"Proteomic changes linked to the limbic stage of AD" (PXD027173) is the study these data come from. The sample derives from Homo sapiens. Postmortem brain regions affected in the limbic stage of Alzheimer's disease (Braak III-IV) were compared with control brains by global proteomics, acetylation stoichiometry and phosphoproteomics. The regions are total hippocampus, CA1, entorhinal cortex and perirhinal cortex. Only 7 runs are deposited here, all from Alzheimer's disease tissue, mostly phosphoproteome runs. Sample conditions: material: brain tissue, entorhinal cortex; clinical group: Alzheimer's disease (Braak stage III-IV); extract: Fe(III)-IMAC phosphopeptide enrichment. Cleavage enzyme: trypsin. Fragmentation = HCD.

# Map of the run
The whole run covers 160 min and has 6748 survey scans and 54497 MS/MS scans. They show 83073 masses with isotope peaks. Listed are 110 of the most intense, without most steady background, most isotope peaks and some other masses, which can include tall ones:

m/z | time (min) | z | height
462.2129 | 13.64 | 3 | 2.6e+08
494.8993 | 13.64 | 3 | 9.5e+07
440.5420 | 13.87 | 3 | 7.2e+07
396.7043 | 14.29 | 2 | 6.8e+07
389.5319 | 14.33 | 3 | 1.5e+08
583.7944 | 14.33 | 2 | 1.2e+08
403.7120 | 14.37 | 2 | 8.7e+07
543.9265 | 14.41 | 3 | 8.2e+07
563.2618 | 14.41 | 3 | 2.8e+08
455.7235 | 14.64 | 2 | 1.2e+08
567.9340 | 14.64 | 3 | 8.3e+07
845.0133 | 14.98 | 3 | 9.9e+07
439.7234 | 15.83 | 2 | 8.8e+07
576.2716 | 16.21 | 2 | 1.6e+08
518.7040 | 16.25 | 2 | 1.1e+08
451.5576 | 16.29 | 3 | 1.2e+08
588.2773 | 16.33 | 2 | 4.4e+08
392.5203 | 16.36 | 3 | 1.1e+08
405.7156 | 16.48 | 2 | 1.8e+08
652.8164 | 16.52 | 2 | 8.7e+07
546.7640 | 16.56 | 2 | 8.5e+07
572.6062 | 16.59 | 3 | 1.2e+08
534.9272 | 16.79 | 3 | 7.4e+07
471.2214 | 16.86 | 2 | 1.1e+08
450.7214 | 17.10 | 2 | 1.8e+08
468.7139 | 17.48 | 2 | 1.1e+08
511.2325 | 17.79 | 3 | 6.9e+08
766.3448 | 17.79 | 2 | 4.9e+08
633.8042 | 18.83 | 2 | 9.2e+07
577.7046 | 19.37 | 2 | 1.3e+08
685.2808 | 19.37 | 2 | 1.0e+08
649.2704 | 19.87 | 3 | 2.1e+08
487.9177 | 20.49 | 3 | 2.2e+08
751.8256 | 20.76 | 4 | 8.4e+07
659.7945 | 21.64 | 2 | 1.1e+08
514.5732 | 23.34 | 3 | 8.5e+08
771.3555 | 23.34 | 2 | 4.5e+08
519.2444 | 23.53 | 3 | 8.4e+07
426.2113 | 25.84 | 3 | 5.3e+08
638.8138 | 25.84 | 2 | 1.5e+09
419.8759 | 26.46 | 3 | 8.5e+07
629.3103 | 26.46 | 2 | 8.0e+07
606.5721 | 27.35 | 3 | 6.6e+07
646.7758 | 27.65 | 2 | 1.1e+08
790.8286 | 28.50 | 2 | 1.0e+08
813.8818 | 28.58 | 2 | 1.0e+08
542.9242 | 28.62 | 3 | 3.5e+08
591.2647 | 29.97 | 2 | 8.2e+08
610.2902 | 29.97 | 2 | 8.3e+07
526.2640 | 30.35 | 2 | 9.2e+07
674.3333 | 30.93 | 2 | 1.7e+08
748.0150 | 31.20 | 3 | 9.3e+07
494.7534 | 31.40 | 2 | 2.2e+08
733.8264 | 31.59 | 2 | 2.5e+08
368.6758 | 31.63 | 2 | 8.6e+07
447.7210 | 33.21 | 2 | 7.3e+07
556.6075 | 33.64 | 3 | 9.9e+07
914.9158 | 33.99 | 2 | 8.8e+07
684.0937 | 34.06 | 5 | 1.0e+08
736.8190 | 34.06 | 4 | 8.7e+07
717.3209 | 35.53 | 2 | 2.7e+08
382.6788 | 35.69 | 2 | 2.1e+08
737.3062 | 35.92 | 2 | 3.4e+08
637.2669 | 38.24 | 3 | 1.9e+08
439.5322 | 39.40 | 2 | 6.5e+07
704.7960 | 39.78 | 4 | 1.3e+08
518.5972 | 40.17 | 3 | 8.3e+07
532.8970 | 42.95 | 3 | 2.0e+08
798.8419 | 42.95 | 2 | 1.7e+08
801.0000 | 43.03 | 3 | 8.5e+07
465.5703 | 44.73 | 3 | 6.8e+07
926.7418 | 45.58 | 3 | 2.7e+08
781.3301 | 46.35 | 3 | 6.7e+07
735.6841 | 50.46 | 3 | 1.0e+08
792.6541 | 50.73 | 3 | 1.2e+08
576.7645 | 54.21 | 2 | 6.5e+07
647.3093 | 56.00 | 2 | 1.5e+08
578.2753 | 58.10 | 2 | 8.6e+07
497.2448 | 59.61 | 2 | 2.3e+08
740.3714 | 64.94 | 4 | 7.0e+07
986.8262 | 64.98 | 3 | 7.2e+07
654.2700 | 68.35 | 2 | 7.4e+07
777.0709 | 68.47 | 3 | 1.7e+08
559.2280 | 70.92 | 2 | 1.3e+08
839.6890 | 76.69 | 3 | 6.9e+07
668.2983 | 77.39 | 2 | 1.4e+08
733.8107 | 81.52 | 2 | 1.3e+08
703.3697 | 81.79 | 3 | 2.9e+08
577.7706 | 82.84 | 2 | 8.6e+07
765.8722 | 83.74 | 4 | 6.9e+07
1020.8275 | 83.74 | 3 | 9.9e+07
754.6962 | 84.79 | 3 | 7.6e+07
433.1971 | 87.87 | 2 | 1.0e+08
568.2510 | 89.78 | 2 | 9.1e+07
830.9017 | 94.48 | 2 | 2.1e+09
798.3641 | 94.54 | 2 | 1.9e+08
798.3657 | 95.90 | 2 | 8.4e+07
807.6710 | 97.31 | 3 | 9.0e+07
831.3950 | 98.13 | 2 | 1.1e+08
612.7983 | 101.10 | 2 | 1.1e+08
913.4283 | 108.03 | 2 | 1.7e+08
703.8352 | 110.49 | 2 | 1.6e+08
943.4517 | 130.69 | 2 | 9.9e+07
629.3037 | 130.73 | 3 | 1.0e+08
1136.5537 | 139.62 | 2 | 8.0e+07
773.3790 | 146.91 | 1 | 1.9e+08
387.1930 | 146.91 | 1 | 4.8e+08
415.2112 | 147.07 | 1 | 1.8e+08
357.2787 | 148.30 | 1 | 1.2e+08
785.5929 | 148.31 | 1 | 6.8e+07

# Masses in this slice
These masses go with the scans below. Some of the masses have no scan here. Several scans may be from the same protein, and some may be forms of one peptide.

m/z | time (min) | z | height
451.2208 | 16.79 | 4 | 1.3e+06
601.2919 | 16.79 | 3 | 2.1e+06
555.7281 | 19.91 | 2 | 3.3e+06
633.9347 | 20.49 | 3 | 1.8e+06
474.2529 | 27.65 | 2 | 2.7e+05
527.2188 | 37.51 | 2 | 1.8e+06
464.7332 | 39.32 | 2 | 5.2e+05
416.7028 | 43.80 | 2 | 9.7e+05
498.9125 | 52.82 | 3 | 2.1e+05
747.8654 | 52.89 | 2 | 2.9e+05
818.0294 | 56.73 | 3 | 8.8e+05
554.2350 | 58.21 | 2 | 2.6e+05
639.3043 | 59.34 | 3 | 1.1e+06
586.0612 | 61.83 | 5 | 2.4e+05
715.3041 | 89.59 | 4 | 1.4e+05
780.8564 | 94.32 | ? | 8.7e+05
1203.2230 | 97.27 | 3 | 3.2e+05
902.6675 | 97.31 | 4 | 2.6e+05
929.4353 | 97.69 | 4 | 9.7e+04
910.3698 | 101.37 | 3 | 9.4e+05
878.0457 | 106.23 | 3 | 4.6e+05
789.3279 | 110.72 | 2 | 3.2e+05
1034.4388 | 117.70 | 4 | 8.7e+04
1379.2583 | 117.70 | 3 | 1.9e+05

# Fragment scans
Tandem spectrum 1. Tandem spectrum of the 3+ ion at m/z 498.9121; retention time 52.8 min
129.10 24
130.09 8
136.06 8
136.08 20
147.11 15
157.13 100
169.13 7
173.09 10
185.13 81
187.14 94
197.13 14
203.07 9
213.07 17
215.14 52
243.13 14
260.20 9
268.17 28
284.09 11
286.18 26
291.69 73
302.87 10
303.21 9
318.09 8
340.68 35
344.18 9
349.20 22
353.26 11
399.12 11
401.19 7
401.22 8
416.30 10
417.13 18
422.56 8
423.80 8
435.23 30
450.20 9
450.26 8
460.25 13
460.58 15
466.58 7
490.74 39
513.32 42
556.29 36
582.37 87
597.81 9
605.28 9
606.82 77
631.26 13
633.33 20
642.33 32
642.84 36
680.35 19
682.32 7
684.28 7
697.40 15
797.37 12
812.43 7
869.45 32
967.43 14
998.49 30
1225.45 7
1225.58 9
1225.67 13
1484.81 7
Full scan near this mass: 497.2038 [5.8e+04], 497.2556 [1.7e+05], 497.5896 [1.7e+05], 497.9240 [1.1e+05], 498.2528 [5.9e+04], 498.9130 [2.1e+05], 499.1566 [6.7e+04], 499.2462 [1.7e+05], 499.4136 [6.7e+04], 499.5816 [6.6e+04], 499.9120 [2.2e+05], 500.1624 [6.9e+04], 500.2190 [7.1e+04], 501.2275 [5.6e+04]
What each peak is: 147.11 [y1 +K]; 303.21 [y2 +R]; 416.30 [y3 +L]; 680.35 [y5 +PS[Phospho]]; 340.68 [y5++]; 967.43 [y8 +GDD]; 605.28 [y10++ +LE]; 185.13 [b2 +LA]; 286.18 [b3 +T]; 129.10 [y1-H2O]; 130.09 [y1-NH3]; 582.37 [y5-H3PO4]; 291.69 [y5-H3PO4++]; 697.40 [y6-H3PO4]; 349.20 [y6-H3PO4++]; 812.43 [y7-H3PO4]; 869.45 [y8-H3PO4]; 435.23 [y8-H3PO4++]; 998.49 [y9-H3PO4]; 556.29 [y10-H3PO4++]; 606.82 [y11-H3PO4++]; 642.33 [y12-H3PO4++]; 682.32 [y12-H2O++]; 268.17 [b3-H2O]; 797.37 [b8-H2O]; 157.13 [a2]; 173.09 [internal-AT]; 187.14 [internal-TL-CO]; 197.13 [internal-TL-H2O]; 215.14 [internal-TL]; 243.13 [internal-LE]; 344.18 [internal-TLE]; 417.13 [internal-EGDD]; 642.84 [y12-H3PO4++ isotope]
Leading candidate: LATLEGDDPS[Phospho]LRK
Certainty: almost certain, 99%
Other candidates: none close

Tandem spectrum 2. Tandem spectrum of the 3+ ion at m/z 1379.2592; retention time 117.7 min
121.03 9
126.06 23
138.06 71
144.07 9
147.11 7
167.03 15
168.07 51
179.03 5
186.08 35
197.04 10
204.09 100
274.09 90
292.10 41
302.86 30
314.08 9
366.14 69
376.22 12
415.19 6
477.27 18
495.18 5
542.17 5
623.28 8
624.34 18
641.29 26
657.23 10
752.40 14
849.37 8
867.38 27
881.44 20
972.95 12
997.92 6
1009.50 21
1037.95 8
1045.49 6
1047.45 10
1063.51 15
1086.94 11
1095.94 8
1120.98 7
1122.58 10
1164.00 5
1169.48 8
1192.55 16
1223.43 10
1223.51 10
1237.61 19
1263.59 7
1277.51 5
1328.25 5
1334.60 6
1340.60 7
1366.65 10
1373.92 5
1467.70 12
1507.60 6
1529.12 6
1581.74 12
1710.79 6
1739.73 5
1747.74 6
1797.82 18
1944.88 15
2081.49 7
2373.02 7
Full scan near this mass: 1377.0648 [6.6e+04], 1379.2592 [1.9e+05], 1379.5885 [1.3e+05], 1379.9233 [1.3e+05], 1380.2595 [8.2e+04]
What each peak is: 147.11 [y1 +K]; 376.22 [y3 +TQ]; 477.27 [y4 +T]; 624.34 [y5 +F]; 752.40 [y6 +Q]; 881.44 [y7 +E]; 1009.50 [y8 +Q]; 1122.58 [y9 +L]; 1237.61 [y10 +D]; 1366.65 [y11 +E]; 1467.70 [y12 +T]; 1581.74 [y13 +N]; 1710.79 [y14 +E]; 1797.82 [y15 +S]; 1944.88 [y16 +F]; 972.95 [y16++]; 1747.74 [y30++]; 415.19 [b3 +ERE]; 641.29 [b5 +PE]; 867.38 [b7 +PE]; 1063.51 [b9 +PV]; 1192.55 [b10 +E]; 1263.59 [b11 +A]; 1095.94 [b19++]; 1169.48 [b20++ +F]; 1277.51 [b22++ +SE]; 623.28 [b5-H2O]; 849.37 [b7-H2O]; 1045.49 [b9-H2O]; 1086.94 [b19-H2O++]; 1164.00 [b21-H3PO4++]
Leading candidate: EREPEPEPVEANS[Phospho]EESDSVFSENTEDLQEQFTTQK as its M+1 isotope
Certainty: about even, 50%
Other candidates: EREPEPEPVEANSEES[Phospho]DSVFSENTEDLQEQFTTQK as its M+1 isotope (less likely, 35%); EREPEPEPVEANSEESDS[Phospho]VFSENTEDLQEQFTTQK as its M+1 isotope (less likely, 10%)
The site of the modification is ambiguous.

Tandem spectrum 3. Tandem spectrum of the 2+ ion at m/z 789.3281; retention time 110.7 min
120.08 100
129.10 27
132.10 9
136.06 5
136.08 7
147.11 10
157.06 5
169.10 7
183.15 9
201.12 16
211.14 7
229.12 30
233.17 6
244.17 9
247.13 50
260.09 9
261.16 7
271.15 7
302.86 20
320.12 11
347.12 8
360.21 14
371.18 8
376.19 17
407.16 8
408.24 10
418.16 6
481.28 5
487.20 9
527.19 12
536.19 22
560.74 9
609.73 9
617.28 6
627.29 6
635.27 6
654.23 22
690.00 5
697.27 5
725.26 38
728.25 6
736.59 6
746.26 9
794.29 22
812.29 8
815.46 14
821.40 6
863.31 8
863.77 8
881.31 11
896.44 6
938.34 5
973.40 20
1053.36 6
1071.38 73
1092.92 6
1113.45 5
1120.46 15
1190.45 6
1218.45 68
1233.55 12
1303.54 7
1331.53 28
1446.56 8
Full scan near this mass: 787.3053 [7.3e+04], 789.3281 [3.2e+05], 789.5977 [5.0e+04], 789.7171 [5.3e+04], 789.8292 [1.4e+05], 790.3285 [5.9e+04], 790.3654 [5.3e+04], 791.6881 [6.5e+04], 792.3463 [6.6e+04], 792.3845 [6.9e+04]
What each peak is: 132.10 [y1 +L]; 247.13 [y2 +D]; 360.21 [y3 +L]; 271.15 [b2 +RN]; 654.23 [b5 +S[Phospho]SE]; 725.26 [b6 +A]; 812.29 [b7 +S]; 1071.38 [b10 +SGD]; 536.19 [b10++]; 1218.45 [b11 +F]; 609.73 [b11++]; 1331.53 [b12 +L]; 1446.56 [b13 +D]; 229.12 [y2-H2O]; 627.29 [b6-H3PO4]; 794.29 [b7-H2O]; 881.31 [b8-H2O]; 938.34 [b9-H2O]; 973.40 [b10-H3PO4]; 1053.36 [b10-H2O]; 487.20 [b10-H3PO4++]; 527.19 [b10-H2O++]; 1120.46 [b11-H3PO4]; 560.74 [b11-H3PO4++]; 1233.55 [b12-H3PO4]; 617.28 [b12-H3PO4++]; 697.27 [a6]; 1190.45 [a11]; 1303.54 [a12]; 233.17 [internal-FL-CO]; 260.09 [internal-SGD]; 261.16 [internal-FL]; 320.12 [internal-GDF]; 347.12 [internal-SSGD]; 376.19 [internal-DFL]; 407.16 [internal-SGDF]; 120.08 [imm(F)]
Leading candidate: RNS[Phospho]SEASSGDFLDL
Certainty: about even, 55%
Other candidates: RNSS[Phospho]EASSGDFLDL (about even, 45%)
The site of the modification is ambiguous.

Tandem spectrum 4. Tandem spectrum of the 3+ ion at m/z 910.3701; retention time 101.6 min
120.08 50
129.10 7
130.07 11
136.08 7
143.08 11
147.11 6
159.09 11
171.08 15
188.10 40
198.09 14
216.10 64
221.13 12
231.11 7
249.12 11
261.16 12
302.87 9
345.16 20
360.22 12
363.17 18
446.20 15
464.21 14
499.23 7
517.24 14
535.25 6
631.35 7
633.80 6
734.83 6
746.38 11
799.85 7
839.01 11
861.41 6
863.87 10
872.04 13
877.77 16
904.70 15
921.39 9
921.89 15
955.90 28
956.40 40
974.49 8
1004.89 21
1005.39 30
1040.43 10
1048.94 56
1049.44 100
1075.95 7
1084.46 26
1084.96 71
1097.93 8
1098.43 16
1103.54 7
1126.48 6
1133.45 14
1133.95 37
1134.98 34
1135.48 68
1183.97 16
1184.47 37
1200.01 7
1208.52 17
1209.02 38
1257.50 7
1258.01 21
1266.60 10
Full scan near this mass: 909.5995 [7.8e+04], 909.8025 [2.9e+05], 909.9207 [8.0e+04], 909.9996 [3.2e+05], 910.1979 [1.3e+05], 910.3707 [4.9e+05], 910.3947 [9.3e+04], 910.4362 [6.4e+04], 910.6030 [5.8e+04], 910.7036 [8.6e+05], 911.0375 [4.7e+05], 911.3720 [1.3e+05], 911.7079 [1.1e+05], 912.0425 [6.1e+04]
What each peak is: 147.11 [y1 +K]; 261.16 [y2 +N]; 360.22 [y3 +V]; 631.35 [y5 +RD]; 746.38 [y6 +D]; 861.41 [y7 +D]; 974.49 [y8 +I]; 1103.54 [y9 +E]; 1266.60 [y10 +Y]; 633.80 [y10++]; 734.83 [y12++ +SD]; 863.87 [y14++ +EE]; 921.39 [y15++ +D]; 1004.89 [y16++ +S[Phospho]]; 1097.93 [y17++ +W]; 1133.45 [y18++ +A]; 1183.97 [y19++ +T]; 1257.50 [y20++ +F]; 216.10 [b2 +NT]; 363.17 [b3 +F]; 464.21 [b4 +T]; 535.25 [b5 +A]; 129.10 [y1-H2O]; 955.90 [y16-H3PO4++]; 1048.94 [y17-H3PO4++]; 1084.46 [y18-H3PO4++]; 1134.98 [y19-H3PO4++]; 1208.52 [y20-H3PO4++]; 198.09 [b2-H2O]; 345.16 [b3-H2O]; 446.20 [b4-H2O]; 517.24 [b5-H2O]; 188.10 [a2]; 904.70 [precursor-NH3+++]; 221.13 [internal-TF-CO]; 231.11 [internal-TF-H2O]; 249.12 [internal-TF]; 120.08 [imm(F)]; 136.08 [imm(Y)]; 159.09 [imm(W)]; 921.89 [y15++ isotope]; 956.40 [y16-H3PO4++ isotope]; 1005.39 [y16++ isotope]; 1049.44 [y17-H3PO4++ isotope]; 1098.43 [y17++ isotope]; 1133.95 [y18++ isotope]; 1135.48 [y19-H3PO4++ isotope]; 1184.47 [y19++ isotope]; 1209.02 [y20-H3PO4++ isotope]
Leading candidate: NTFTAWS[Phospho]DEESDYEIDDRDVNK
Certainty: almost certain, 99%
Other candidates: none close

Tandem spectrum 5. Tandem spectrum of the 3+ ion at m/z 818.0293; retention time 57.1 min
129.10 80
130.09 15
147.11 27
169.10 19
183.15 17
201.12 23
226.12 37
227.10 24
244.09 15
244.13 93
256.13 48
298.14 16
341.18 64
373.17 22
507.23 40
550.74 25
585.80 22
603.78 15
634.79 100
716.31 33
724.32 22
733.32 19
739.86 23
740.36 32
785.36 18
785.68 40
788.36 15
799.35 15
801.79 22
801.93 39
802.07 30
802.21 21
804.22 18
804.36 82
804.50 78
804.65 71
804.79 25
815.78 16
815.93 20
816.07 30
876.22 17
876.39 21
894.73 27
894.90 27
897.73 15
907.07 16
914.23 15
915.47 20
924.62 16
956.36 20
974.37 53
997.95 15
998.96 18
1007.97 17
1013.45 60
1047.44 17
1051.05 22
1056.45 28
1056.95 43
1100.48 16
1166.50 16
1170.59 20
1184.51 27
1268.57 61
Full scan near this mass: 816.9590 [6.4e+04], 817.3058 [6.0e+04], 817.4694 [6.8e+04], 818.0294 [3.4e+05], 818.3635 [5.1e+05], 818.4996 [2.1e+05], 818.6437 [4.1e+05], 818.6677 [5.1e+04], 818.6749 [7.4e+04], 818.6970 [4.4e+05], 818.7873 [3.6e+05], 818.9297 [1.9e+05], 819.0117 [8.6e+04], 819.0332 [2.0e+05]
What each peak is: 147.11 [y1 +K]; 716.31 [y6]; 1013.45 [y9 +PEA]; 507.23 [y9++]; 1100.48 [y10 +S]; 550.74 [y10++]; 1268.57 [y12 +PA]; 634.79 [y12++]; 739.86 [y14++ +PL]; 244.09 [b2 +QD]; 974.37 [b9]; 1184.51 [b11 +PL]; 129.10 [y1-H2O]; 130.09 [y1-NH3]; 915.47 [y9-H3PO4]; 1170.59 [y12-H3PO4]; 585.80 [y12-H3PO4++]; 956.36 [b9-H2O]; 1166.50 [b11-H2O]; 256.13 [internal-PAS]; 298.14 [internal-AEP]; 740.36 [y14++ isotope]
Leading candidate: QDSQGEEAEPLPASPEAPAHS[Phospho]PK
Certainty: highly likely, 90%
Other candidates: none close

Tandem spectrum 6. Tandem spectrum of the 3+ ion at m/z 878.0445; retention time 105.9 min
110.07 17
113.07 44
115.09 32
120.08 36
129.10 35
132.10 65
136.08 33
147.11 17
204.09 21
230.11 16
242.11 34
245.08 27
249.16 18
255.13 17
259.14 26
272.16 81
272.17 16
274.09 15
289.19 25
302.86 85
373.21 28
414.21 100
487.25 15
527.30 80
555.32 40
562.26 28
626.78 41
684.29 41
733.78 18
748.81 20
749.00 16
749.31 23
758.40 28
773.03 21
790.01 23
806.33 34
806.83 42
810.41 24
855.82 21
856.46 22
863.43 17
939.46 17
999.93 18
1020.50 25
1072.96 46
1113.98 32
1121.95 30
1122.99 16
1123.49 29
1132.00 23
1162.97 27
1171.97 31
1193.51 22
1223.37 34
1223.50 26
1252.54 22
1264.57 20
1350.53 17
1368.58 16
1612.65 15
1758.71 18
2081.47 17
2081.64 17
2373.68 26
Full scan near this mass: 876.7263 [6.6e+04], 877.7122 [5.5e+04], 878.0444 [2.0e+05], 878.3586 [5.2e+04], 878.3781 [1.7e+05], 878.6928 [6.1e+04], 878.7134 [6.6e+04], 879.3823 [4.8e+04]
What each peak is: 147.11 [y1 +K]; 129.10 [y1-H2O]; 110.07 [imm(H)]; 136.08 [imm(Y)]
Leading candidate: TRSC[Carbamidomethyl]TPPQY[Phospho]GGRPC[Carbamidomethyl]EGPETHHK
Certainty: less likely, 25%
Other candidates: LVTSLEDDFDEELDT[Phospho]EYYAVGK as its M+1 isotope (less likely, 5%); other (more likely than not, 70%)
Another sequence also explains some of the peaks.

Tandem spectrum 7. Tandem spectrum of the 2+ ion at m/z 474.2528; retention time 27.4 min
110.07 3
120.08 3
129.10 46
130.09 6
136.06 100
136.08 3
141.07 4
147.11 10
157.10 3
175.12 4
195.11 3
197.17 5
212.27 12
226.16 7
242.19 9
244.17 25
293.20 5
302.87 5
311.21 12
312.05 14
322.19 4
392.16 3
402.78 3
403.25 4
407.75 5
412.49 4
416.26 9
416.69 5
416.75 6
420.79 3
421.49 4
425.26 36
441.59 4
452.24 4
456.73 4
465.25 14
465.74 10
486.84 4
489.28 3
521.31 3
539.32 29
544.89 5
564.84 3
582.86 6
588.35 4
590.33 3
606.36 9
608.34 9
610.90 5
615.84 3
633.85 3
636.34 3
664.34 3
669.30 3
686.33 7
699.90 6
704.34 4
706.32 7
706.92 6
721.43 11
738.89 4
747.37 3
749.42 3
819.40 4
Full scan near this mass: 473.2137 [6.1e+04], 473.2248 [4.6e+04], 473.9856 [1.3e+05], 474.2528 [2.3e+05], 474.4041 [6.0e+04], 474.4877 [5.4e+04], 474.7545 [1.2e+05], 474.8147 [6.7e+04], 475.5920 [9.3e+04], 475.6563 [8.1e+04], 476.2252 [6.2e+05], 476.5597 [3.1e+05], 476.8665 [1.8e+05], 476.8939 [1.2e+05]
What each peak is: 147.11 [y1 +K]; 244.17 [y2 +P]; 539.32 [y5 +PPT]; 706.32 [y6 +S[Phospho]]; 819.40 [y7 +I]; 242.19 [b2 +KI]; 704.34 [b6]; 129.10 [y1-H2O]; 130.09 [y1-NH3]; 226.16 [y2-H2O]; 521.31 [y5-H2O]; 608.34 [y6-H3PO4]; 721.43 [y7-H3PO4]; 311.21 [b3-H3PO4]; 392.16 [b3-NH3]; 606.36 [b6-H3PO4]; 686.33 [b6-H2O]; 425.26 [precursor-H3PO4++]; 465.25 [precursor-H2O++]; 465.74 [precursor-NH3++]
Leading candidate: KIS[Phospho]PPTPK
Certainty: almost certain, 99%
Other candidates: none close

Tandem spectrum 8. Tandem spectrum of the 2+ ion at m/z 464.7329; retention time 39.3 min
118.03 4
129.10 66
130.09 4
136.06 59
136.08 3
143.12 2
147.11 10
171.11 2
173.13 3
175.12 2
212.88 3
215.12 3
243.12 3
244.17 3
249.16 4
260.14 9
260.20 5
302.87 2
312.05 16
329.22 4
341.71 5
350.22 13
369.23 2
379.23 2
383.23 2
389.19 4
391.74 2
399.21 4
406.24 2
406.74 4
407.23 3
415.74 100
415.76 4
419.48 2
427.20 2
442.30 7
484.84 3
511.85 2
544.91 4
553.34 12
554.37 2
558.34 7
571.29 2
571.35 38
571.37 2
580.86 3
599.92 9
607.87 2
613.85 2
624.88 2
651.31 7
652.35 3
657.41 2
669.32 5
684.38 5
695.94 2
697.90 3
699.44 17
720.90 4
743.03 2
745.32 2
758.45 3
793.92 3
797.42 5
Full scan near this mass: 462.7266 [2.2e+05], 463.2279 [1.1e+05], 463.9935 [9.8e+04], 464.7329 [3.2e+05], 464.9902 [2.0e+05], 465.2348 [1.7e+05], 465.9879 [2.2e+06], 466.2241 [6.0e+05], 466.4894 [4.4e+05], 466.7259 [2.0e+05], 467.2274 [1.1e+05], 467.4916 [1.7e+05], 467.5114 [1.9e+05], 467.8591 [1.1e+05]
What each peak is: 147.11 [y1 +K]; 260.20 [y2 +L]; 427.20 [y3 +S[Phospho]]; 669.32 [y5 +EL]; 797.42 [y6 +K]; 399.21 [y6++]; 260.14 [b2 +MK]; 389.19 [b3 +E]; 129.10 [y1-H2O]; 130.09 [y1-NH3]; 329.22 [y3-H3PO4]; 442.30 [y4-H3PO4]; 571.35 [y5-H3PO4]; 651.31 [y5-H2O]; 699.44 [y6-H3PO4]; 350.22 [y6-H3PO4++]; 243.12 [b2-NH3]; 571.29 [b5-H3PO4]; 684.38 [b6-H3PO4]; 415.74 [precursor-H3PO4++]
Leading candidate: MKELS[Phospho]LK
Certainty: almost certain, 99%
Other candidates: none close

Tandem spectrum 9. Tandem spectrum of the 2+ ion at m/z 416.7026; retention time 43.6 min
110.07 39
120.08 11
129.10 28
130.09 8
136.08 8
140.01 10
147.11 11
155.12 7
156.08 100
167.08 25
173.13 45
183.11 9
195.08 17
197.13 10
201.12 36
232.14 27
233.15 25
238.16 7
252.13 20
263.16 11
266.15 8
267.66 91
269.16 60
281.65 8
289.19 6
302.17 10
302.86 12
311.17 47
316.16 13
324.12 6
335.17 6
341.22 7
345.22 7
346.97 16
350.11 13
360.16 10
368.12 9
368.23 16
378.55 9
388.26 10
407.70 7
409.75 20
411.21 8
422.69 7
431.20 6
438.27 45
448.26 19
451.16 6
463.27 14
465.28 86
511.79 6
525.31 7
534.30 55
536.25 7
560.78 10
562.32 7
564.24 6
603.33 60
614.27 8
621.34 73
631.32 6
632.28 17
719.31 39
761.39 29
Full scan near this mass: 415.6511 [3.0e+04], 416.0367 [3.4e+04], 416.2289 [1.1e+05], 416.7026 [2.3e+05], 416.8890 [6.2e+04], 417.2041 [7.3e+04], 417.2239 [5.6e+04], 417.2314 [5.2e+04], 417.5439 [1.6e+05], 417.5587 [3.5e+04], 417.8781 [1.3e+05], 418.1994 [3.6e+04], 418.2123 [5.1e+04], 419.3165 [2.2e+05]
What each peak is: 156.08 [y1 +H]; 269.16 [y2 +L]; 368.23 [y3 +V]; 465.28 [y4 +P]; 233.15 [y4++]; 632.28 [y5 +S[Phospho]]; 719.31 [y6 +S]; 360.16 [y6++]; 201.12 [b2 +LS]; 368.12 [b3 +S[Phospho]]; 564.24 [b5 +PV]; 534.30 [y5-H3PO4]; 614.27 [y5-H2O]; 267.66 [y5-H3PO4++]; 621.34 [y6-H3PO4]; 311.17 [y6-H3PO4++]; 183.11 [b2-H2O]; 350.11 [b3-H2O]; 173.13 [a2]; 536.25 [a5]; 407.70 [precursor-H2O++]; 197.13 [internal-PV]; 451.16 [internal-SS[Phospho]PV]; 110.07 [imm(H)]
Leading candidate: LSS[Phospho]PVLH
Certainty: almost certain, 99%
Other candidates: none close

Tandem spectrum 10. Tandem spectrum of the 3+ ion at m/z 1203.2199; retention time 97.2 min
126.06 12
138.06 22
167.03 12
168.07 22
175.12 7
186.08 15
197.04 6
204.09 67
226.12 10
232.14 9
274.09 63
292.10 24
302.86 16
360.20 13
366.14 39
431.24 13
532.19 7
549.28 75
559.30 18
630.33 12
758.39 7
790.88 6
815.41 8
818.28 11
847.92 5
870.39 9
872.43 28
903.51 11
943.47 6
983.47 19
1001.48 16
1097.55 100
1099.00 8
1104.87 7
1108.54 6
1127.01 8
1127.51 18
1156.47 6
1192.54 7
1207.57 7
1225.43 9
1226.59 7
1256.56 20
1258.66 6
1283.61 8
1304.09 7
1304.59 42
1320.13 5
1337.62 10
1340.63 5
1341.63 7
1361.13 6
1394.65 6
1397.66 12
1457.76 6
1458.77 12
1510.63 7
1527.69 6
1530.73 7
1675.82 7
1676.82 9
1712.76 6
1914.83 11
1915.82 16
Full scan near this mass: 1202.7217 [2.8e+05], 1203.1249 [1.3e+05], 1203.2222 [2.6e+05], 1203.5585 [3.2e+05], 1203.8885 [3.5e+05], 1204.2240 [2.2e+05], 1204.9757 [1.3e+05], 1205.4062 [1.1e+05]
What each peak is: 175.12 [y1 +R]; 232.14 [y2 +G]; 360.20 [y4 +GA]; 431.24 [y5 +A]; 559.30 [y7 +GA]; 630.33 [y8 +A]; 758.39 [y10 +GA]; 815.41 [y11 +G]; 872.43 [y12 +G]; 943.47 [y13 +A]; 1097.55 [y15 +PG]; 549.28 [y15++]; 1283.61 [y17 +GE]; 1340.63 [y18 +G]; 1397.66 [y19 +G]; 1712.76 [y22 +GEE]; 1914.83 [y24 +SD]; 1127.01 [y28++]; 1304.09 [y32++]; 1001.48 [b8]; 1226.59 [b11 +PGA]; 790.88 [b15++]; 1304.59 [b26++]; 532.19 [b4-H2O]; 870.39 [b7-H2O]; 903.51 [b8-H3PO4]; 983.47 [b8-H2O]; 1337.62 [b12-H2O]; 1394.65 [b13-H2O]; 1675.82 [b16-H2O]; 1676.82 [b16-NH3]; 226.12 [internal-PGA]; 1127.51 [y28++ isotope]; 1341.63 [y18 isotope]; 1915.82 [y24 isotope]
Leading candidate: ES[Phospho]PRPLQLPGAEGPAISDGEEGGGEPGAGGGAAGAAGAGR
Certainty: almost certain, 99%
Other candidates: none close

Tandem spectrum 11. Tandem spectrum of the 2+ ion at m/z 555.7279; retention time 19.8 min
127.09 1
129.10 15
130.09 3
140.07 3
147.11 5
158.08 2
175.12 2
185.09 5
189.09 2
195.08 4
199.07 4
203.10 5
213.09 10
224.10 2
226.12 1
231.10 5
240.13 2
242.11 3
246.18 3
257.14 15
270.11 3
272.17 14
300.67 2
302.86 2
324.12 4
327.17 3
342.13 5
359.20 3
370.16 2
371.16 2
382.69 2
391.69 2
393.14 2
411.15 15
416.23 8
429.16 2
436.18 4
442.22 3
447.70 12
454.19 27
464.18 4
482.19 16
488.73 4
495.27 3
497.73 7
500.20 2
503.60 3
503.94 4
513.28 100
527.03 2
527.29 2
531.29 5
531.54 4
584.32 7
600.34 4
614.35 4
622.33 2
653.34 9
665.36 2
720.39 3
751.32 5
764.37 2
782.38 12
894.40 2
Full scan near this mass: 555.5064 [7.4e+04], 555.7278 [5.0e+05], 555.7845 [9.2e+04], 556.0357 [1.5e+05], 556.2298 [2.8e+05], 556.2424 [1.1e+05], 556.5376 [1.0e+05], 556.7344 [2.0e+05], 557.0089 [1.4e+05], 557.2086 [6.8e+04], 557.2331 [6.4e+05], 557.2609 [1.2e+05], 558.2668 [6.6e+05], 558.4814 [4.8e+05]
What each peak is: 175.12 [y1 +R]; 272.17 [y2 +P]; 359.20 [y3 +S]; 416.23 [y4 +G]; 513.28 [y5 +P]; 257.14 [y5++]; 584.32 [y6 +A]; 751.32 [y7 +S[Phospho]]; 231.10 [b2 +ET]; 495.27 [y5-H2O]; 653.34 [y7-H3PO4]; 327.17 [y7-H3PO4++]; 782.38 [y8-H3PO4]; 391.69 [y8-H3PO4++]; 442.22 [y9-H3PO4++]; 213.09 [b2-H2O]; 342.13 [b3-H2O]; 429.16 [b4-H3PO4]; 500.20 [b5-H3PO4]; 203.10 [a2]; 185.09 [internal-SP]; 224.10 [internal-PGS-H2O]; 226.12 [internal-APG]; 242.11 [internal-PGS]
Leading candidate: ETES[Phospho]APGSPR
Certainty: almost certain, 99%
Other candidates: none close

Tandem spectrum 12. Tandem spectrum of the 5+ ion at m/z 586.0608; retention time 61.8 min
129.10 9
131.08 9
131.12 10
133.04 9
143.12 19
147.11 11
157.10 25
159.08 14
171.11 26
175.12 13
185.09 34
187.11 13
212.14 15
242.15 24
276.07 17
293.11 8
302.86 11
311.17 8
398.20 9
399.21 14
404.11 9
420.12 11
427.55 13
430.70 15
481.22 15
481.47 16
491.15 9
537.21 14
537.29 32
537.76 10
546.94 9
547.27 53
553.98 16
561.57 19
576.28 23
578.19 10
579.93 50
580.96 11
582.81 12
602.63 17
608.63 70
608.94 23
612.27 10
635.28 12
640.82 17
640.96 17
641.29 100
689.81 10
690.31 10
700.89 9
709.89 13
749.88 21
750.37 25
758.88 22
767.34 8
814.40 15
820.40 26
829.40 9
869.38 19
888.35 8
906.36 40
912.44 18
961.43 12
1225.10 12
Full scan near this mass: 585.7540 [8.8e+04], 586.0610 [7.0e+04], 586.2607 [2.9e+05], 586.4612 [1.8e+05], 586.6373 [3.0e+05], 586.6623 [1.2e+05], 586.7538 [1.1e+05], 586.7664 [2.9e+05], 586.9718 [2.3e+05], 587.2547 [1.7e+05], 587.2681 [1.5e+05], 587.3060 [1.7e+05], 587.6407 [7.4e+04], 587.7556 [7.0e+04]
What each peak is: 175.12 [y1 +R]; 399.21 [y3 +SH]; 689.81 [y11++]; 869.38 [y14++ +PFN[Deamidated]]; 579.93 [y14+++]; 608.94 [y15+++ +S]; 961.43 [y16++ +P]; 641.29 [y16+++]; 171.11 [b2 +VA]; 906.36 [b10]; 640.82 [y11-H3PO4++]; 820.40 [y14-H3PO4++]; 912.44 [y16-H3PO4++]; 311.17 [b4-H2O]; 398.20 [b5-H2O]; 888.35 [b10-H2O]; 143.12 [a2]; 420.12 [internal-GSC[Carbamidomethyl]D]; 750.37 [internal-PFN[Deamidated]HRP]; 133.04 [imm(C(cam))]; 690.31 [y11++ isotope]
Leading candidate: VASASAGSC[Carbamidomethyl]DVPSPFN[Deamidated]HRPGS[Phospho]HLDSHR
Certainty: highly likely, 85%
Other candidates: other (less likely, 15%)

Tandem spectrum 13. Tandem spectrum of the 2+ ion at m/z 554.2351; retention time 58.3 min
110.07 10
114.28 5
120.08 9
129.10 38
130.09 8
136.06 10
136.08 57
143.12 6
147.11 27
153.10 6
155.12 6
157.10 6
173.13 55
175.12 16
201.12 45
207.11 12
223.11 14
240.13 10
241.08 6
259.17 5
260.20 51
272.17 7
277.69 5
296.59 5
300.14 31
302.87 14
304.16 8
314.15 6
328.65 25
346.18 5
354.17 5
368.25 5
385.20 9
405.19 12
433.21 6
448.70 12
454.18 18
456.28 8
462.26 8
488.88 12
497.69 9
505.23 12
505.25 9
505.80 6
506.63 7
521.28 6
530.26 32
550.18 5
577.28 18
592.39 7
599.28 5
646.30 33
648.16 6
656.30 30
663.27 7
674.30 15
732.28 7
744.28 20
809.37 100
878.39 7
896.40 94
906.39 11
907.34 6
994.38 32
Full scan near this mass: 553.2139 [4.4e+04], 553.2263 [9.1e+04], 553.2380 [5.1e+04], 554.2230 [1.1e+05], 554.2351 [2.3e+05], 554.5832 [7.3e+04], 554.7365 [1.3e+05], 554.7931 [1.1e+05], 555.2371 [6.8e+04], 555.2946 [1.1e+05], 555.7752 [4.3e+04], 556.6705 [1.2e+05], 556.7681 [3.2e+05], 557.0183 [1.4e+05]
What each peak is: 147.11 [y1 +K]; 260.20 [y2 +L]; 462.26 [y4 +SD]; 577.28 [y5 +D]; 744.28 [y6 +S[Phospho]]; 907.34 [y7 +Y]; 454.18 [y7++]; 994.38 [y8 +S]; 497.69 [y8++]; 201.12 [b2 +LS]; 129.10 [y1-H2O]; 130.09 [y1-NH3]; 646.30 [y6-H3PO4]; 809.37 [y7-H3PO4]; 405.19 [y7-H3PO4++]; 896.40 [y8-H3PO4]; 448.70 [y8-H3PO4++]; 346.18 [b3-H2O]; 433.21 [b4-H3PO4]; 173.13 [a2]; 505.25 [precursor-H3PO4++]; 136.08 [imm(Y)]
Leading candidate: LSYS[Phospho]DSDLK
Certainty: almost certain, 99%
Other candidates: none close

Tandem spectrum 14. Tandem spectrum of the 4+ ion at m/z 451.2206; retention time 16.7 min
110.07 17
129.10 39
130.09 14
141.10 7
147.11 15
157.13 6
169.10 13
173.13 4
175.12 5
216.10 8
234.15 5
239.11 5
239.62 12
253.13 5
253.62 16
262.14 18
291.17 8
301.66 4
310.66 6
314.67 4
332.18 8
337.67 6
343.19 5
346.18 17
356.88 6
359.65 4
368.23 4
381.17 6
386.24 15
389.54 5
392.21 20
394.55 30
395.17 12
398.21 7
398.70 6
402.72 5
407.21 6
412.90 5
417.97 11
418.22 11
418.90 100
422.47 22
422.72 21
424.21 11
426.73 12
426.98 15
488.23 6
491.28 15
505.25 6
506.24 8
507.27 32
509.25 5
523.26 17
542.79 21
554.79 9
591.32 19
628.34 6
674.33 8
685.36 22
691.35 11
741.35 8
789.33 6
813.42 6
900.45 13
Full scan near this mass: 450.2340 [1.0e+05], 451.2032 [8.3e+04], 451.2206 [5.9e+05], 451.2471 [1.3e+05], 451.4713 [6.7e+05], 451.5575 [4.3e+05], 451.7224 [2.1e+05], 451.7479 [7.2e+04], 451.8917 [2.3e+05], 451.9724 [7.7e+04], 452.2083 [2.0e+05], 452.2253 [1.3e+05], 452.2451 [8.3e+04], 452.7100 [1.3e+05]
What each peak is: 147.11 [y1 +K]; 234.15 [y2 +S]; 291.17 [y3 +G]; 392.21 [y4 +T]; 491.28 [y5 +V]; 628.34 [y6 +H]; 314.67 [y6++]; 685.36 [y7 +G]; 343.19 [y7++]; 813.42 [y8 +Q]; 407.21 [y8++]; 900.45 [y9 +S]; 507.27 [y10++ +L]; 542.79 [y11++ +A]; 591.32 [y12++ +P]; 394.55 [y12+++]; 359.65 [b6++]; 789.33 [b7 +A]; 395.17 [b7++]; 129.10 [y1-H2O]; 130.09 [y1-NH3]; 398.21 [y8-H2O++]; 398.70 [y8-NH3++]; 523.26 [b5-H3PO4]; 262.14 [b5-H3PO4++]; 310.66 [b6-H3PO4++]; 691.35 [b7-H3PO4]; 346.18 [b7-H3PO4++]; 402.72 [b8-H3PO4++]; 426.73 [precursor-H3PO4++++]; 141.10 [internal-PA-CO]; 169.10 [internal-PA]; 216.10 [internal-SQ]; 239.11 [internal-TH]; 110.07 [imm(H)]; 426.98 [precursor-H3PO4++++ isotope]
Leading candidate: KTHSS[Phospho]PALSQGHVTGSK
Certainty: about even, 60%
Other candidates: KTHS[Phospho]SPALSQGHVTGSK (less likely, 30%); KT[Phospho]HSSPALSQGHVTGSK (less likely, 10%)
The site of the modification is ambiguous.

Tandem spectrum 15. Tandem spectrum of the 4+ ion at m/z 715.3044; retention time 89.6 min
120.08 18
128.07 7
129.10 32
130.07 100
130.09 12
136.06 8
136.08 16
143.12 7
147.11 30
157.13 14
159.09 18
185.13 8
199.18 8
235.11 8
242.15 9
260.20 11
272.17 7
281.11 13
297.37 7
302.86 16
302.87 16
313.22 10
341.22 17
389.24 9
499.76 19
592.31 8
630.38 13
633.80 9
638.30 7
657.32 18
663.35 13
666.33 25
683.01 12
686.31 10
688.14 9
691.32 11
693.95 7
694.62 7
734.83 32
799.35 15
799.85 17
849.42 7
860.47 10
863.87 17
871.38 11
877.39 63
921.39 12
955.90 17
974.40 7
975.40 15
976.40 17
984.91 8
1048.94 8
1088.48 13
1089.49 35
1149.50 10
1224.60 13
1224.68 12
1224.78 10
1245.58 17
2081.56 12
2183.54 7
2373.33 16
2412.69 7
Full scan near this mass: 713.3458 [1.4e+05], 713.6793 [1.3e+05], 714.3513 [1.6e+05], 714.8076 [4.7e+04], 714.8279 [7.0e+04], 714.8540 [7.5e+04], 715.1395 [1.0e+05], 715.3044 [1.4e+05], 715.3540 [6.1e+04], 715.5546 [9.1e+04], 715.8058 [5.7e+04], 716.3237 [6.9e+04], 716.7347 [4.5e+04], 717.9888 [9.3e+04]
What each peak is: 147.11 [y1 +K]; 633.80 [y10++]; 691.32 [y11++ +D]; 734.83 [y12++ +S]; 799.35 [y13++ +E]; 863.87 [y14++ +E]; 921.39 [y15++ +D]; 592.31 [b5]; 663.35 [b6 +A]; 849.42 [b7 +W]; 129.10 [y1-H2O]; 130.09 [y1-NH3]; 955.90 [y16-H3PO4++]; 1048.94 [y17-H3PO4++]; 120.08 [imm(F)]; 136.08 [imm(Y)]; 159.09 [imm(W)]; 799.85 [y13++ isotope]
Leading candidate: KNTFTAWS[Phospho]DEESDYEIDDRDVNK as its M+1 isotope
Certainty: highly likely, 90%
Other candidates: none close

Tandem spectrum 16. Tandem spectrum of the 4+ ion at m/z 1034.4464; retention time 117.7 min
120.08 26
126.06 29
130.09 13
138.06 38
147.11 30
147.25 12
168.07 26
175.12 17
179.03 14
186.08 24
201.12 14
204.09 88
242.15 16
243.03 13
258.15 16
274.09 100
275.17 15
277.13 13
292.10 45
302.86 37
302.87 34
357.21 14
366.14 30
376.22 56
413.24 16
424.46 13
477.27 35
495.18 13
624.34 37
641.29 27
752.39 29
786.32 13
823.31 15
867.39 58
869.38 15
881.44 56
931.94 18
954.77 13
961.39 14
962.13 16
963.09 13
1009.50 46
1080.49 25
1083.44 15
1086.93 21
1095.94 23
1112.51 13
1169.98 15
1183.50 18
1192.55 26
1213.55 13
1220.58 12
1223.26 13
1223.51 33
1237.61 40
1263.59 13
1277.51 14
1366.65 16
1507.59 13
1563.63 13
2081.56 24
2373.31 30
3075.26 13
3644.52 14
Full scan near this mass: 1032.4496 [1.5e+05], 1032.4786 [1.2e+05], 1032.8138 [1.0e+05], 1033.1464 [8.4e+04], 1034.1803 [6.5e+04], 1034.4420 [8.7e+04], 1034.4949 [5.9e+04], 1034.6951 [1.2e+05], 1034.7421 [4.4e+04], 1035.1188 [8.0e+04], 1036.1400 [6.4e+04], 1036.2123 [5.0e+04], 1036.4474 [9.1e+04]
What each peak is: 147.11 [y1 +K]; 275.17 [y2 +Q]; 376.22 [y3 +T]; 477.27 [y4 +T]; 624.34 [y5 +F]; 752.39 [y6 +Q]; 881.44 [y7 +E]; 1009.50 [y8 +Q]; 1237.61 [y10 +DL]; 1366.65 [y11 +E]; 641.29 [b5]; 867.39 [b7 +PE]; 1192.55 [b10 +PVE]; 1263.59 [b11 +A]; 1095.94 [b19++]; 1277.51 [b22++ +FSE]; 1563.63 [b27++]; 130.09 [y1-NH3]; 258.15 [y2-NH3]; 1220.58 [y10-NH3]; 1086.93 [b19-H2O++]; 120.08 [imm(F)]
Leading candidate: EREPEPEPVEANS[Phospho]EESDSVFSENTEDLQEQFTTQK
Certainty: about even, 40%
Other candidates: EREPEPEPVEANSEES[Phospho]DSVFSENTEDLQEQFTTQK (less likely, 25%); EREPEPEPVEANSEESDS[Phospho]VFSENTEDLQEQFTTQK (less likely, 15%); EREPEPEPVEANSEESDSVFS[Phospho]ENTEDLQEQFTTQK (less likely, 5%)
The site of the modification is ambiguous.

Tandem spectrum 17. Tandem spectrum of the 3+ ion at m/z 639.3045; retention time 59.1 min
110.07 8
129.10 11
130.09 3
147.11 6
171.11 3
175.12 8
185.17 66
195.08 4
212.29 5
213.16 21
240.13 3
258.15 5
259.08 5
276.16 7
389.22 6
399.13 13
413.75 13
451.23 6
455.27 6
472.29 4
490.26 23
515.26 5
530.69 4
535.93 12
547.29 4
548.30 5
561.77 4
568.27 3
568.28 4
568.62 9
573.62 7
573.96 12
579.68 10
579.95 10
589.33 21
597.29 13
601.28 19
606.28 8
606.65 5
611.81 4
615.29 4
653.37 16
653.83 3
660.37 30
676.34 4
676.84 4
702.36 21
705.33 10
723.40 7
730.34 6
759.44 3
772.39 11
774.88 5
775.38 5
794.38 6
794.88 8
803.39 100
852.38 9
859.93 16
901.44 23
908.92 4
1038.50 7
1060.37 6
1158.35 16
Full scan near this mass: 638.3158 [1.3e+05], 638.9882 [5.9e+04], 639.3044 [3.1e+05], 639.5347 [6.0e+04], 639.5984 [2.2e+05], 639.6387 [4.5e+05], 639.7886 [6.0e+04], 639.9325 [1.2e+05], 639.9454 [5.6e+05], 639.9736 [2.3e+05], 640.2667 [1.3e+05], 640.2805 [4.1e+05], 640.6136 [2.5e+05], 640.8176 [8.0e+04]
What each peak is: 147.11 [y1 +K]; 276.16 [y2 +E]; 568.27 [y4 +YE]; 901.44 [y7 +PVH]; 451.23 [y7++]; 1038.50 [y8 +H]; 611.81 [y10++ +AL]; 676.34 [y11++ +E]; 852.38 [y14++ +GS[Phospho]Q]; 908.92 [y15++ +L]; 606.28 [y15+++]; 213.16 [b2 +VL]; 129.10 [y1-H2O]; 130.09 [y1-NH3]; 258.15 [y2-H2O]; 774.88 [y13-H3PO4++]; 803.39 [y14-H3PO4++]; 859.93 [y15-H3PO4++]; 597.29 [b11-H2O++]; 185.17 [a2]; 606.65 [precursor-H3PO4+++]; 171.11 [internal-LG]; 110.07 [imm(H)]; 676.84 [y11++ isotope]; 775.38 [y13-H3PO4++ isotope]
Leading candidate: VLGS[Phospho]QEALHPVHYEEK
Certainty: almost certain, 99%
Other candidates: none close

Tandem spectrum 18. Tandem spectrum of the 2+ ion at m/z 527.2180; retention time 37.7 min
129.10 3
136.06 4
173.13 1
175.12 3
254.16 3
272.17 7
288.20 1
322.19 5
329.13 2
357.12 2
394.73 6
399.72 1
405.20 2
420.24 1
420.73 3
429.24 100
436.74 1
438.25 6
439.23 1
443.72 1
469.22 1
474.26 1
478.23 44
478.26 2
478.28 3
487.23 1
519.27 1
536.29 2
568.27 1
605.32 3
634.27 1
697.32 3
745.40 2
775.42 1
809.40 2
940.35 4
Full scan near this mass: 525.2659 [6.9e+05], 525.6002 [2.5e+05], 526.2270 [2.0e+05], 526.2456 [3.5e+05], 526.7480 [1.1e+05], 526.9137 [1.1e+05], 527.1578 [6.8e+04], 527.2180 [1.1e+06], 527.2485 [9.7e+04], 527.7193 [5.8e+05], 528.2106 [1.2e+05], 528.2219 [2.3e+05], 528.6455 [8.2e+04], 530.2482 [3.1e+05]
What each peak is: 175.12 [y1 +R]; 439.23 [y3 +YT]; 568.27 [y4 +E]; 697.32 [y5 +E]; 940.35 [y6 +Y[Phospho]]; 357.12 [b2 +LY[Phospho]]; 329.13 [a2]; 478.23 [precursor-H3PO4++]
Leading candidate: LY[Phospho]EEYTR
Certainty: almost certain, 99%
Other candidates: none close

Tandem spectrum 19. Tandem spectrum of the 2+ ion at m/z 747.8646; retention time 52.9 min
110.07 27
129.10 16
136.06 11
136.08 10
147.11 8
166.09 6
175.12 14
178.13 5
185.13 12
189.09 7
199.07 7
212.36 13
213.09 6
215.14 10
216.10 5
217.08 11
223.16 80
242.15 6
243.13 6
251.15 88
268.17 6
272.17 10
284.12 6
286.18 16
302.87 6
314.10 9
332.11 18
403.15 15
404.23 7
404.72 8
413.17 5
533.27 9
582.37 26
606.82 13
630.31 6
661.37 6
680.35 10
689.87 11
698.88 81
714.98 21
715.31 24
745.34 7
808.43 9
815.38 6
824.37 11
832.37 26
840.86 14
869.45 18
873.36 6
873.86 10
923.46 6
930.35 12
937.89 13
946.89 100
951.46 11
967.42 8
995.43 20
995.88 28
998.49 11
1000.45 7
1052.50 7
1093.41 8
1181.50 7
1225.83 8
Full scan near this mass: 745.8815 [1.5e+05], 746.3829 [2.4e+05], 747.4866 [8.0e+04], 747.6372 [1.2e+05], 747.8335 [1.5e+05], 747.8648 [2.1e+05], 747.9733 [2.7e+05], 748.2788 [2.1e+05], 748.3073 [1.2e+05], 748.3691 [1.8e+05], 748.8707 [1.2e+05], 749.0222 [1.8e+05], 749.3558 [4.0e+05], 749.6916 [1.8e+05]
Same neutral mass as scan 1, at another charge and at about the same time. Shared peaks include scan 1's b2, b3, y1, y5 and y8.
What each peak is: 147.11 [y1 +K]; 680.35 [y5]; 967.42 [y8 +GDD]; 185.13 [b2 +LA]; 286.18 [b3 +T]; 815.38 [b8]; 129.10 [y1-H2O]; 582.37 [y5-H3PO4]; 869.45 [y8-H3PO4]; 998.49 [y9-H3PO4]; 606.82 [y11-H3PO4++]; 268.17 [b3-H2O]; 698.88 [precursor-H3PO4++]
Leading candidate: LATLEGDDPS[Phospho]LRK
Certainty: almost certain, 99%
Other candidates: none close

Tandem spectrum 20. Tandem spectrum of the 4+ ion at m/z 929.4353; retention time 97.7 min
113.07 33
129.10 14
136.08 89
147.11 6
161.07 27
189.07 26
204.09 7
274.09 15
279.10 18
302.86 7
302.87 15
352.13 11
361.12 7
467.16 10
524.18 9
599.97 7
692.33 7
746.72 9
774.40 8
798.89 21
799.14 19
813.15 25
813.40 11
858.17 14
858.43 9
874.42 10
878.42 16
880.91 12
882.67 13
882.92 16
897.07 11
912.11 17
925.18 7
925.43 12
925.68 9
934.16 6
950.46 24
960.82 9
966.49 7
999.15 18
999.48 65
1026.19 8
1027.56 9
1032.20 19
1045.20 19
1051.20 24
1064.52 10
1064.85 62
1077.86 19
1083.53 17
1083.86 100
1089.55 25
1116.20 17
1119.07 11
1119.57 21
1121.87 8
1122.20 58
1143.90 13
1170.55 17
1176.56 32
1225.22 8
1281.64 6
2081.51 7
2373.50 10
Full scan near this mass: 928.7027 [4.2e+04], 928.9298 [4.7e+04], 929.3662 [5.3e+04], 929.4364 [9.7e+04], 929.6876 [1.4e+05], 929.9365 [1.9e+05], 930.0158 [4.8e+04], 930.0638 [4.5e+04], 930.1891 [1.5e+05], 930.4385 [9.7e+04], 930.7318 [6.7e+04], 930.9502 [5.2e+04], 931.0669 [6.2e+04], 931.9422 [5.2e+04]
What each peak is: -
Leading candidate: none found

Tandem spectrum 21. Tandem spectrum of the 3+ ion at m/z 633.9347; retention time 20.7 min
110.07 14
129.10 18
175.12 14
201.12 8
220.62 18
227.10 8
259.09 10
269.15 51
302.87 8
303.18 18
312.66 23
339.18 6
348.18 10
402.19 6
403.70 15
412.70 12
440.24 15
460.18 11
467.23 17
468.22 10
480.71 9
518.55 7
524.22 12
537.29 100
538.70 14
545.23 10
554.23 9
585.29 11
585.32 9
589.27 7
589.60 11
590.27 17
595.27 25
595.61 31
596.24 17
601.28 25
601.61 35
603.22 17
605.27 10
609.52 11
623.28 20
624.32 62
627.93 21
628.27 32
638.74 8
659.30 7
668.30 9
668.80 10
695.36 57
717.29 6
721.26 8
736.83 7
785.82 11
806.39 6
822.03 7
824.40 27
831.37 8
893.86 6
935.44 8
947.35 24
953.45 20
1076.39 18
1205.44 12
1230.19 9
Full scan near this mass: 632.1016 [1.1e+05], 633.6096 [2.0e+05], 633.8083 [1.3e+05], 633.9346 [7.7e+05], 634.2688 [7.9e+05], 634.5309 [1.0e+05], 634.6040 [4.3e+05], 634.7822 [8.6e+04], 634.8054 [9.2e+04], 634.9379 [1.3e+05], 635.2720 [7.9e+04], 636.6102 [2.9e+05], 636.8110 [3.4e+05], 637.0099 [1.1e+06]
What each peak is: 175.12 [y1 +R]; 303.18 [y2 +Q]; 440.24 [y3 +H]; 220.62 [y3++]; 537.29 [y4 +P]; 269.15 [y4++]; 624.32 [y5 +S]; 312.66 [y5++]; 695.36 [y6 +A]; 348.18 [y6++]; 824.40 [y7 +E]; 412.70 [y7++]; 953.45 [y8 +E]; 590.27 [y10++ +PE]; 717.29 [y12++ +SS[Phospho]]; 785.82 [y13++ +H]; 524.22 [y13+++]; 893.86 [y15++ +SE]; 596.24 [y15+++]; 201.12 [b2 +LS]; 467.23 [b4 +EH]; 721.26 [b6 +SS[Phospho]]; 947.35 [b8 +PE]; 1076.39 [b9 +E]; 538.70 [b9++]; 1205.44 [b10 +E]; 603.22 [b10++]; 638.74 [b11++ +A]; 339.18 [y6-H2O++]; 806.39 [y7-H2O]; 403.70 [y7-H2O++]; 935.44 [y8-H2O]; 468.22 [y8-H2O++]; 668.30 [y12-H3PO4++]; 736.83 [y13-H3PO4++]; 623.28 [b6-H3PO4]; 554.23 [b10-H3PO4++]; 601.28 [precursor-H3PO4+++]; 627.93 [precursor-H2O+++]; 227.10 [internal-PE]; 259.09 [internal-EE]; 110.07 [imm(H)]; 601.61 [precursor-H3PO4+++ isotope]; 628.27 [precursor-H2O+++ isotope]; 668.80 [y12-H3PO4++ isotope]
Leading candidate: LSEHSS[Phospho]PEEEASPHQR
Certainty: more likely than not, 70%
Other candidates: LSEHS[Phospho]SPEEEASPHQR (less likely, 30%)
The site of the modification is ambiguous.

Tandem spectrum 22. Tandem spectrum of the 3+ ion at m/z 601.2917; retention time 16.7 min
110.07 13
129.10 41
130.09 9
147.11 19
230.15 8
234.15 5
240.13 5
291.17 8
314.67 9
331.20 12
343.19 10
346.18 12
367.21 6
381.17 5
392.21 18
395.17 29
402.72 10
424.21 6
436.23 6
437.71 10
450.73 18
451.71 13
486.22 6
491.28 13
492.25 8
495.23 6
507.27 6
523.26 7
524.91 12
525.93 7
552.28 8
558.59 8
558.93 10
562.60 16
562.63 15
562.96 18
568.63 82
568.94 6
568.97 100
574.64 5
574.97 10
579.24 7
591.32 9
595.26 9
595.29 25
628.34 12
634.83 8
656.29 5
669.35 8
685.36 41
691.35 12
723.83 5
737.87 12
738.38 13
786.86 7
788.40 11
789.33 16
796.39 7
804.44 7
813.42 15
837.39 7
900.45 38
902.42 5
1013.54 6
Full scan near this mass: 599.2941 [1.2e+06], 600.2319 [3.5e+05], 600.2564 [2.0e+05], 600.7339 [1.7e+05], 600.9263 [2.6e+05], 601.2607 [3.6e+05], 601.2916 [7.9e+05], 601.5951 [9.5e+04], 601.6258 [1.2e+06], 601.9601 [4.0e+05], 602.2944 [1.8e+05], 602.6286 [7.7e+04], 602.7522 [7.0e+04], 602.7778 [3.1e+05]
What each peak is: 147.11 [y1 +K]; 234.15 [y2 +S]; 291.17 [y3 +G]; 392.21 [y4 +T]; 491.28 [y5 +V]; 628.34 [y6 +H]; 314.67 [y6++]; 685.36 [y7 +G]; 343.19 [y7++]; 813.42 [y8 +Q]; 900.45 [y9 +S]; 450.73 [y9++]; 1013.54 [y10 +L]; 507.27 [y10++]; 591.32 [y12++ +PA]; 634.83 [y13++ +S]; 786.86 [y15++ +HS[Phospho]]; 524.91 [y15+++]; 837.39 [y16++ +T]; 558.59 [y16+++]; 230.15 [b2 +KT]; 367.21 [b3 +H]; 789.33 [b7]; 395.17 [b7++]; 902.42 [b8 +L]; 451.71 [b8++]; 495.23 [b9++ +S]; 656.29 [b12++ +QGH]; 129.10 [y1-H2O]; 130.09 [y1-NH3]; 796.39 [y8-NH3]; 669.35 [y14-H3PO4++]; 737.87 [y15-H3PO4++]; 788.40 [y16-H3PO4++]; 436.23 [b4-H3PO4]; 523.26 [b5-H3PO4]; 691.35 [b7-H3PO4]; 346.18 [b7-H3PO4++]; 804.44 [b8-H3PO4]; 402.72 [b8-H3PO4++]; 486.22 [b9-H2O++]; 568.63 [precursor-H3PO4+++]; 595.29 [precursor-H2O+++]; 110.07 [imm(H)]; 558.93 [y16+++ isotope]; 568.97 [precursor-H3PO4+++ isotope]; 738.38 [y15-H3PO4++ isotope]
Leading candidate: KTHS[Phospho]SPALSQGHVTGSK
Certainty: more likely than not, 70%
Other candidates: KTHSS[Phospho]PALSQGHVTGSK (less likely, 25%)
The site of the modification is ambiguous.

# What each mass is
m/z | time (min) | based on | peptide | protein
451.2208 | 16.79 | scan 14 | KTHSS[Phospho]PALSQGHVTGSK (site uncertain) | PSD2
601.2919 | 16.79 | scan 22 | KTHS[Phospho]SPALSQGHVTGSK (site uncertain) | PSD2
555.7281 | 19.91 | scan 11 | ETES[Phospho]APGSPR | LARP1
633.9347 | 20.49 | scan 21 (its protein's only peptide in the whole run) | LSEHSS[Phospho]PEEEASPHQR (site uncertain) | PPP1R1B (rests on one peptide)
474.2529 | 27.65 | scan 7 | KIS[Phospho]PPTPK | PIK3R1
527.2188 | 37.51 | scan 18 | LY[Phospho]EEYTR | PIK3R1 (or a close relative)
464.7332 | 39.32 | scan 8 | MKELS[Phospho]LK | MTCL3 (or a close relative)
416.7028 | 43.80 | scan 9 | LSS[Phospho]PVLH | DBN1
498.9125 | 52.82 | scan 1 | LATLEGDDPS[Phospho]LRK | PSD2
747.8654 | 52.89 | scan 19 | LATLEGDDPS[Phospho]LRK | PSD2
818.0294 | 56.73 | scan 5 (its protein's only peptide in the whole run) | QDSQGEEAEPLPASPEAPAHS[Phospho]PK | DISP2 (rests on one peptide)
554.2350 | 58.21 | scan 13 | LSYS[Phospho]DSDLK | PTPDC1
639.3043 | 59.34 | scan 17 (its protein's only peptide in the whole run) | VLGS[Phospho]QEALHPVHYEEK | MAOA (rests on one peptide)
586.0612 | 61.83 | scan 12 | VASASAGSC[Carbamidomethyl]DVPSPFN[Deamidated]HRPGS[Phospho]HLDSHR | DBN1
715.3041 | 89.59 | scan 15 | KNTFTAWS[Phospho]DEESDYEIDDRDVNK as its M+1 isotope | LARP1
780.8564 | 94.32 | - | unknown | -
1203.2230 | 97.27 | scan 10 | ES[Phospho]PRPLQLPGAEGPAISDGEEGGGEPGAGGGAAGAAGAGR | LARP1
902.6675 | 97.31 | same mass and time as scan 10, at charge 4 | ES[Phospho]PRPLQLPGAEGPAISDGEEGGGEPGAGGGAAGAAGAGR | LARP1
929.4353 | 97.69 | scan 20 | unknown | -
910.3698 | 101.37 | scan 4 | NTFTAWS[Phospho]DEESDYEIDDRDVNK | LARP1
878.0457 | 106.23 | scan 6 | TRSC[Carbamidomethyl]TPPQY[Phospho]GGRPC[Carbamidomethyl]EGPETHHK (only a guess) | -
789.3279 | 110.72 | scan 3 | RNS[Phospho]SEASSGDFLDL (site uncertain) | JPT1
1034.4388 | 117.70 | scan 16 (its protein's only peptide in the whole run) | EREPEPEPVEANS[Phospho]EESDSVFSENTEDLQEQFTTQK (site uncertain) | MIA3 (rests on one peptide)
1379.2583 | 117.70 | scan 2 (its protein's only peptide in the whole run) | EREPEPEPVEANS[Phospho]EESDSVFSENTEDLQEQFTTQK as its M+1 isotope (site uncertain) | MIA3 (rests on one peptide)

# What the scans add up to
- Scans 1, 14, 19 and 22: 2 peptides of PH and SEC7 domain-containing protein 2 (PSD2, Q9BQI7). These scans cover residues 733-761 of its 771 residues.
- Scans 4, 10, 11 and 15: 4 peptides of La-related protein 1 (LARP1, Q6PKG0). These scans cover residues 74-113, 514-523 and 620-642 of its 1096 residues.
- Scans 7 and 18: 2 peptides of Phosphatidylinositol 3-kinase regulatory subunit alpha (PIK3R1, P27986). These scans cover residues 81-88 and 466-472 of its 724 residues. 1 of the peptides could also come from a close relative.
- Scans 9 and 12: 2 peptides of Drebrin (DBN1, Q16643). These scans cover residues 140-146 and 300-326 of its 649 residues.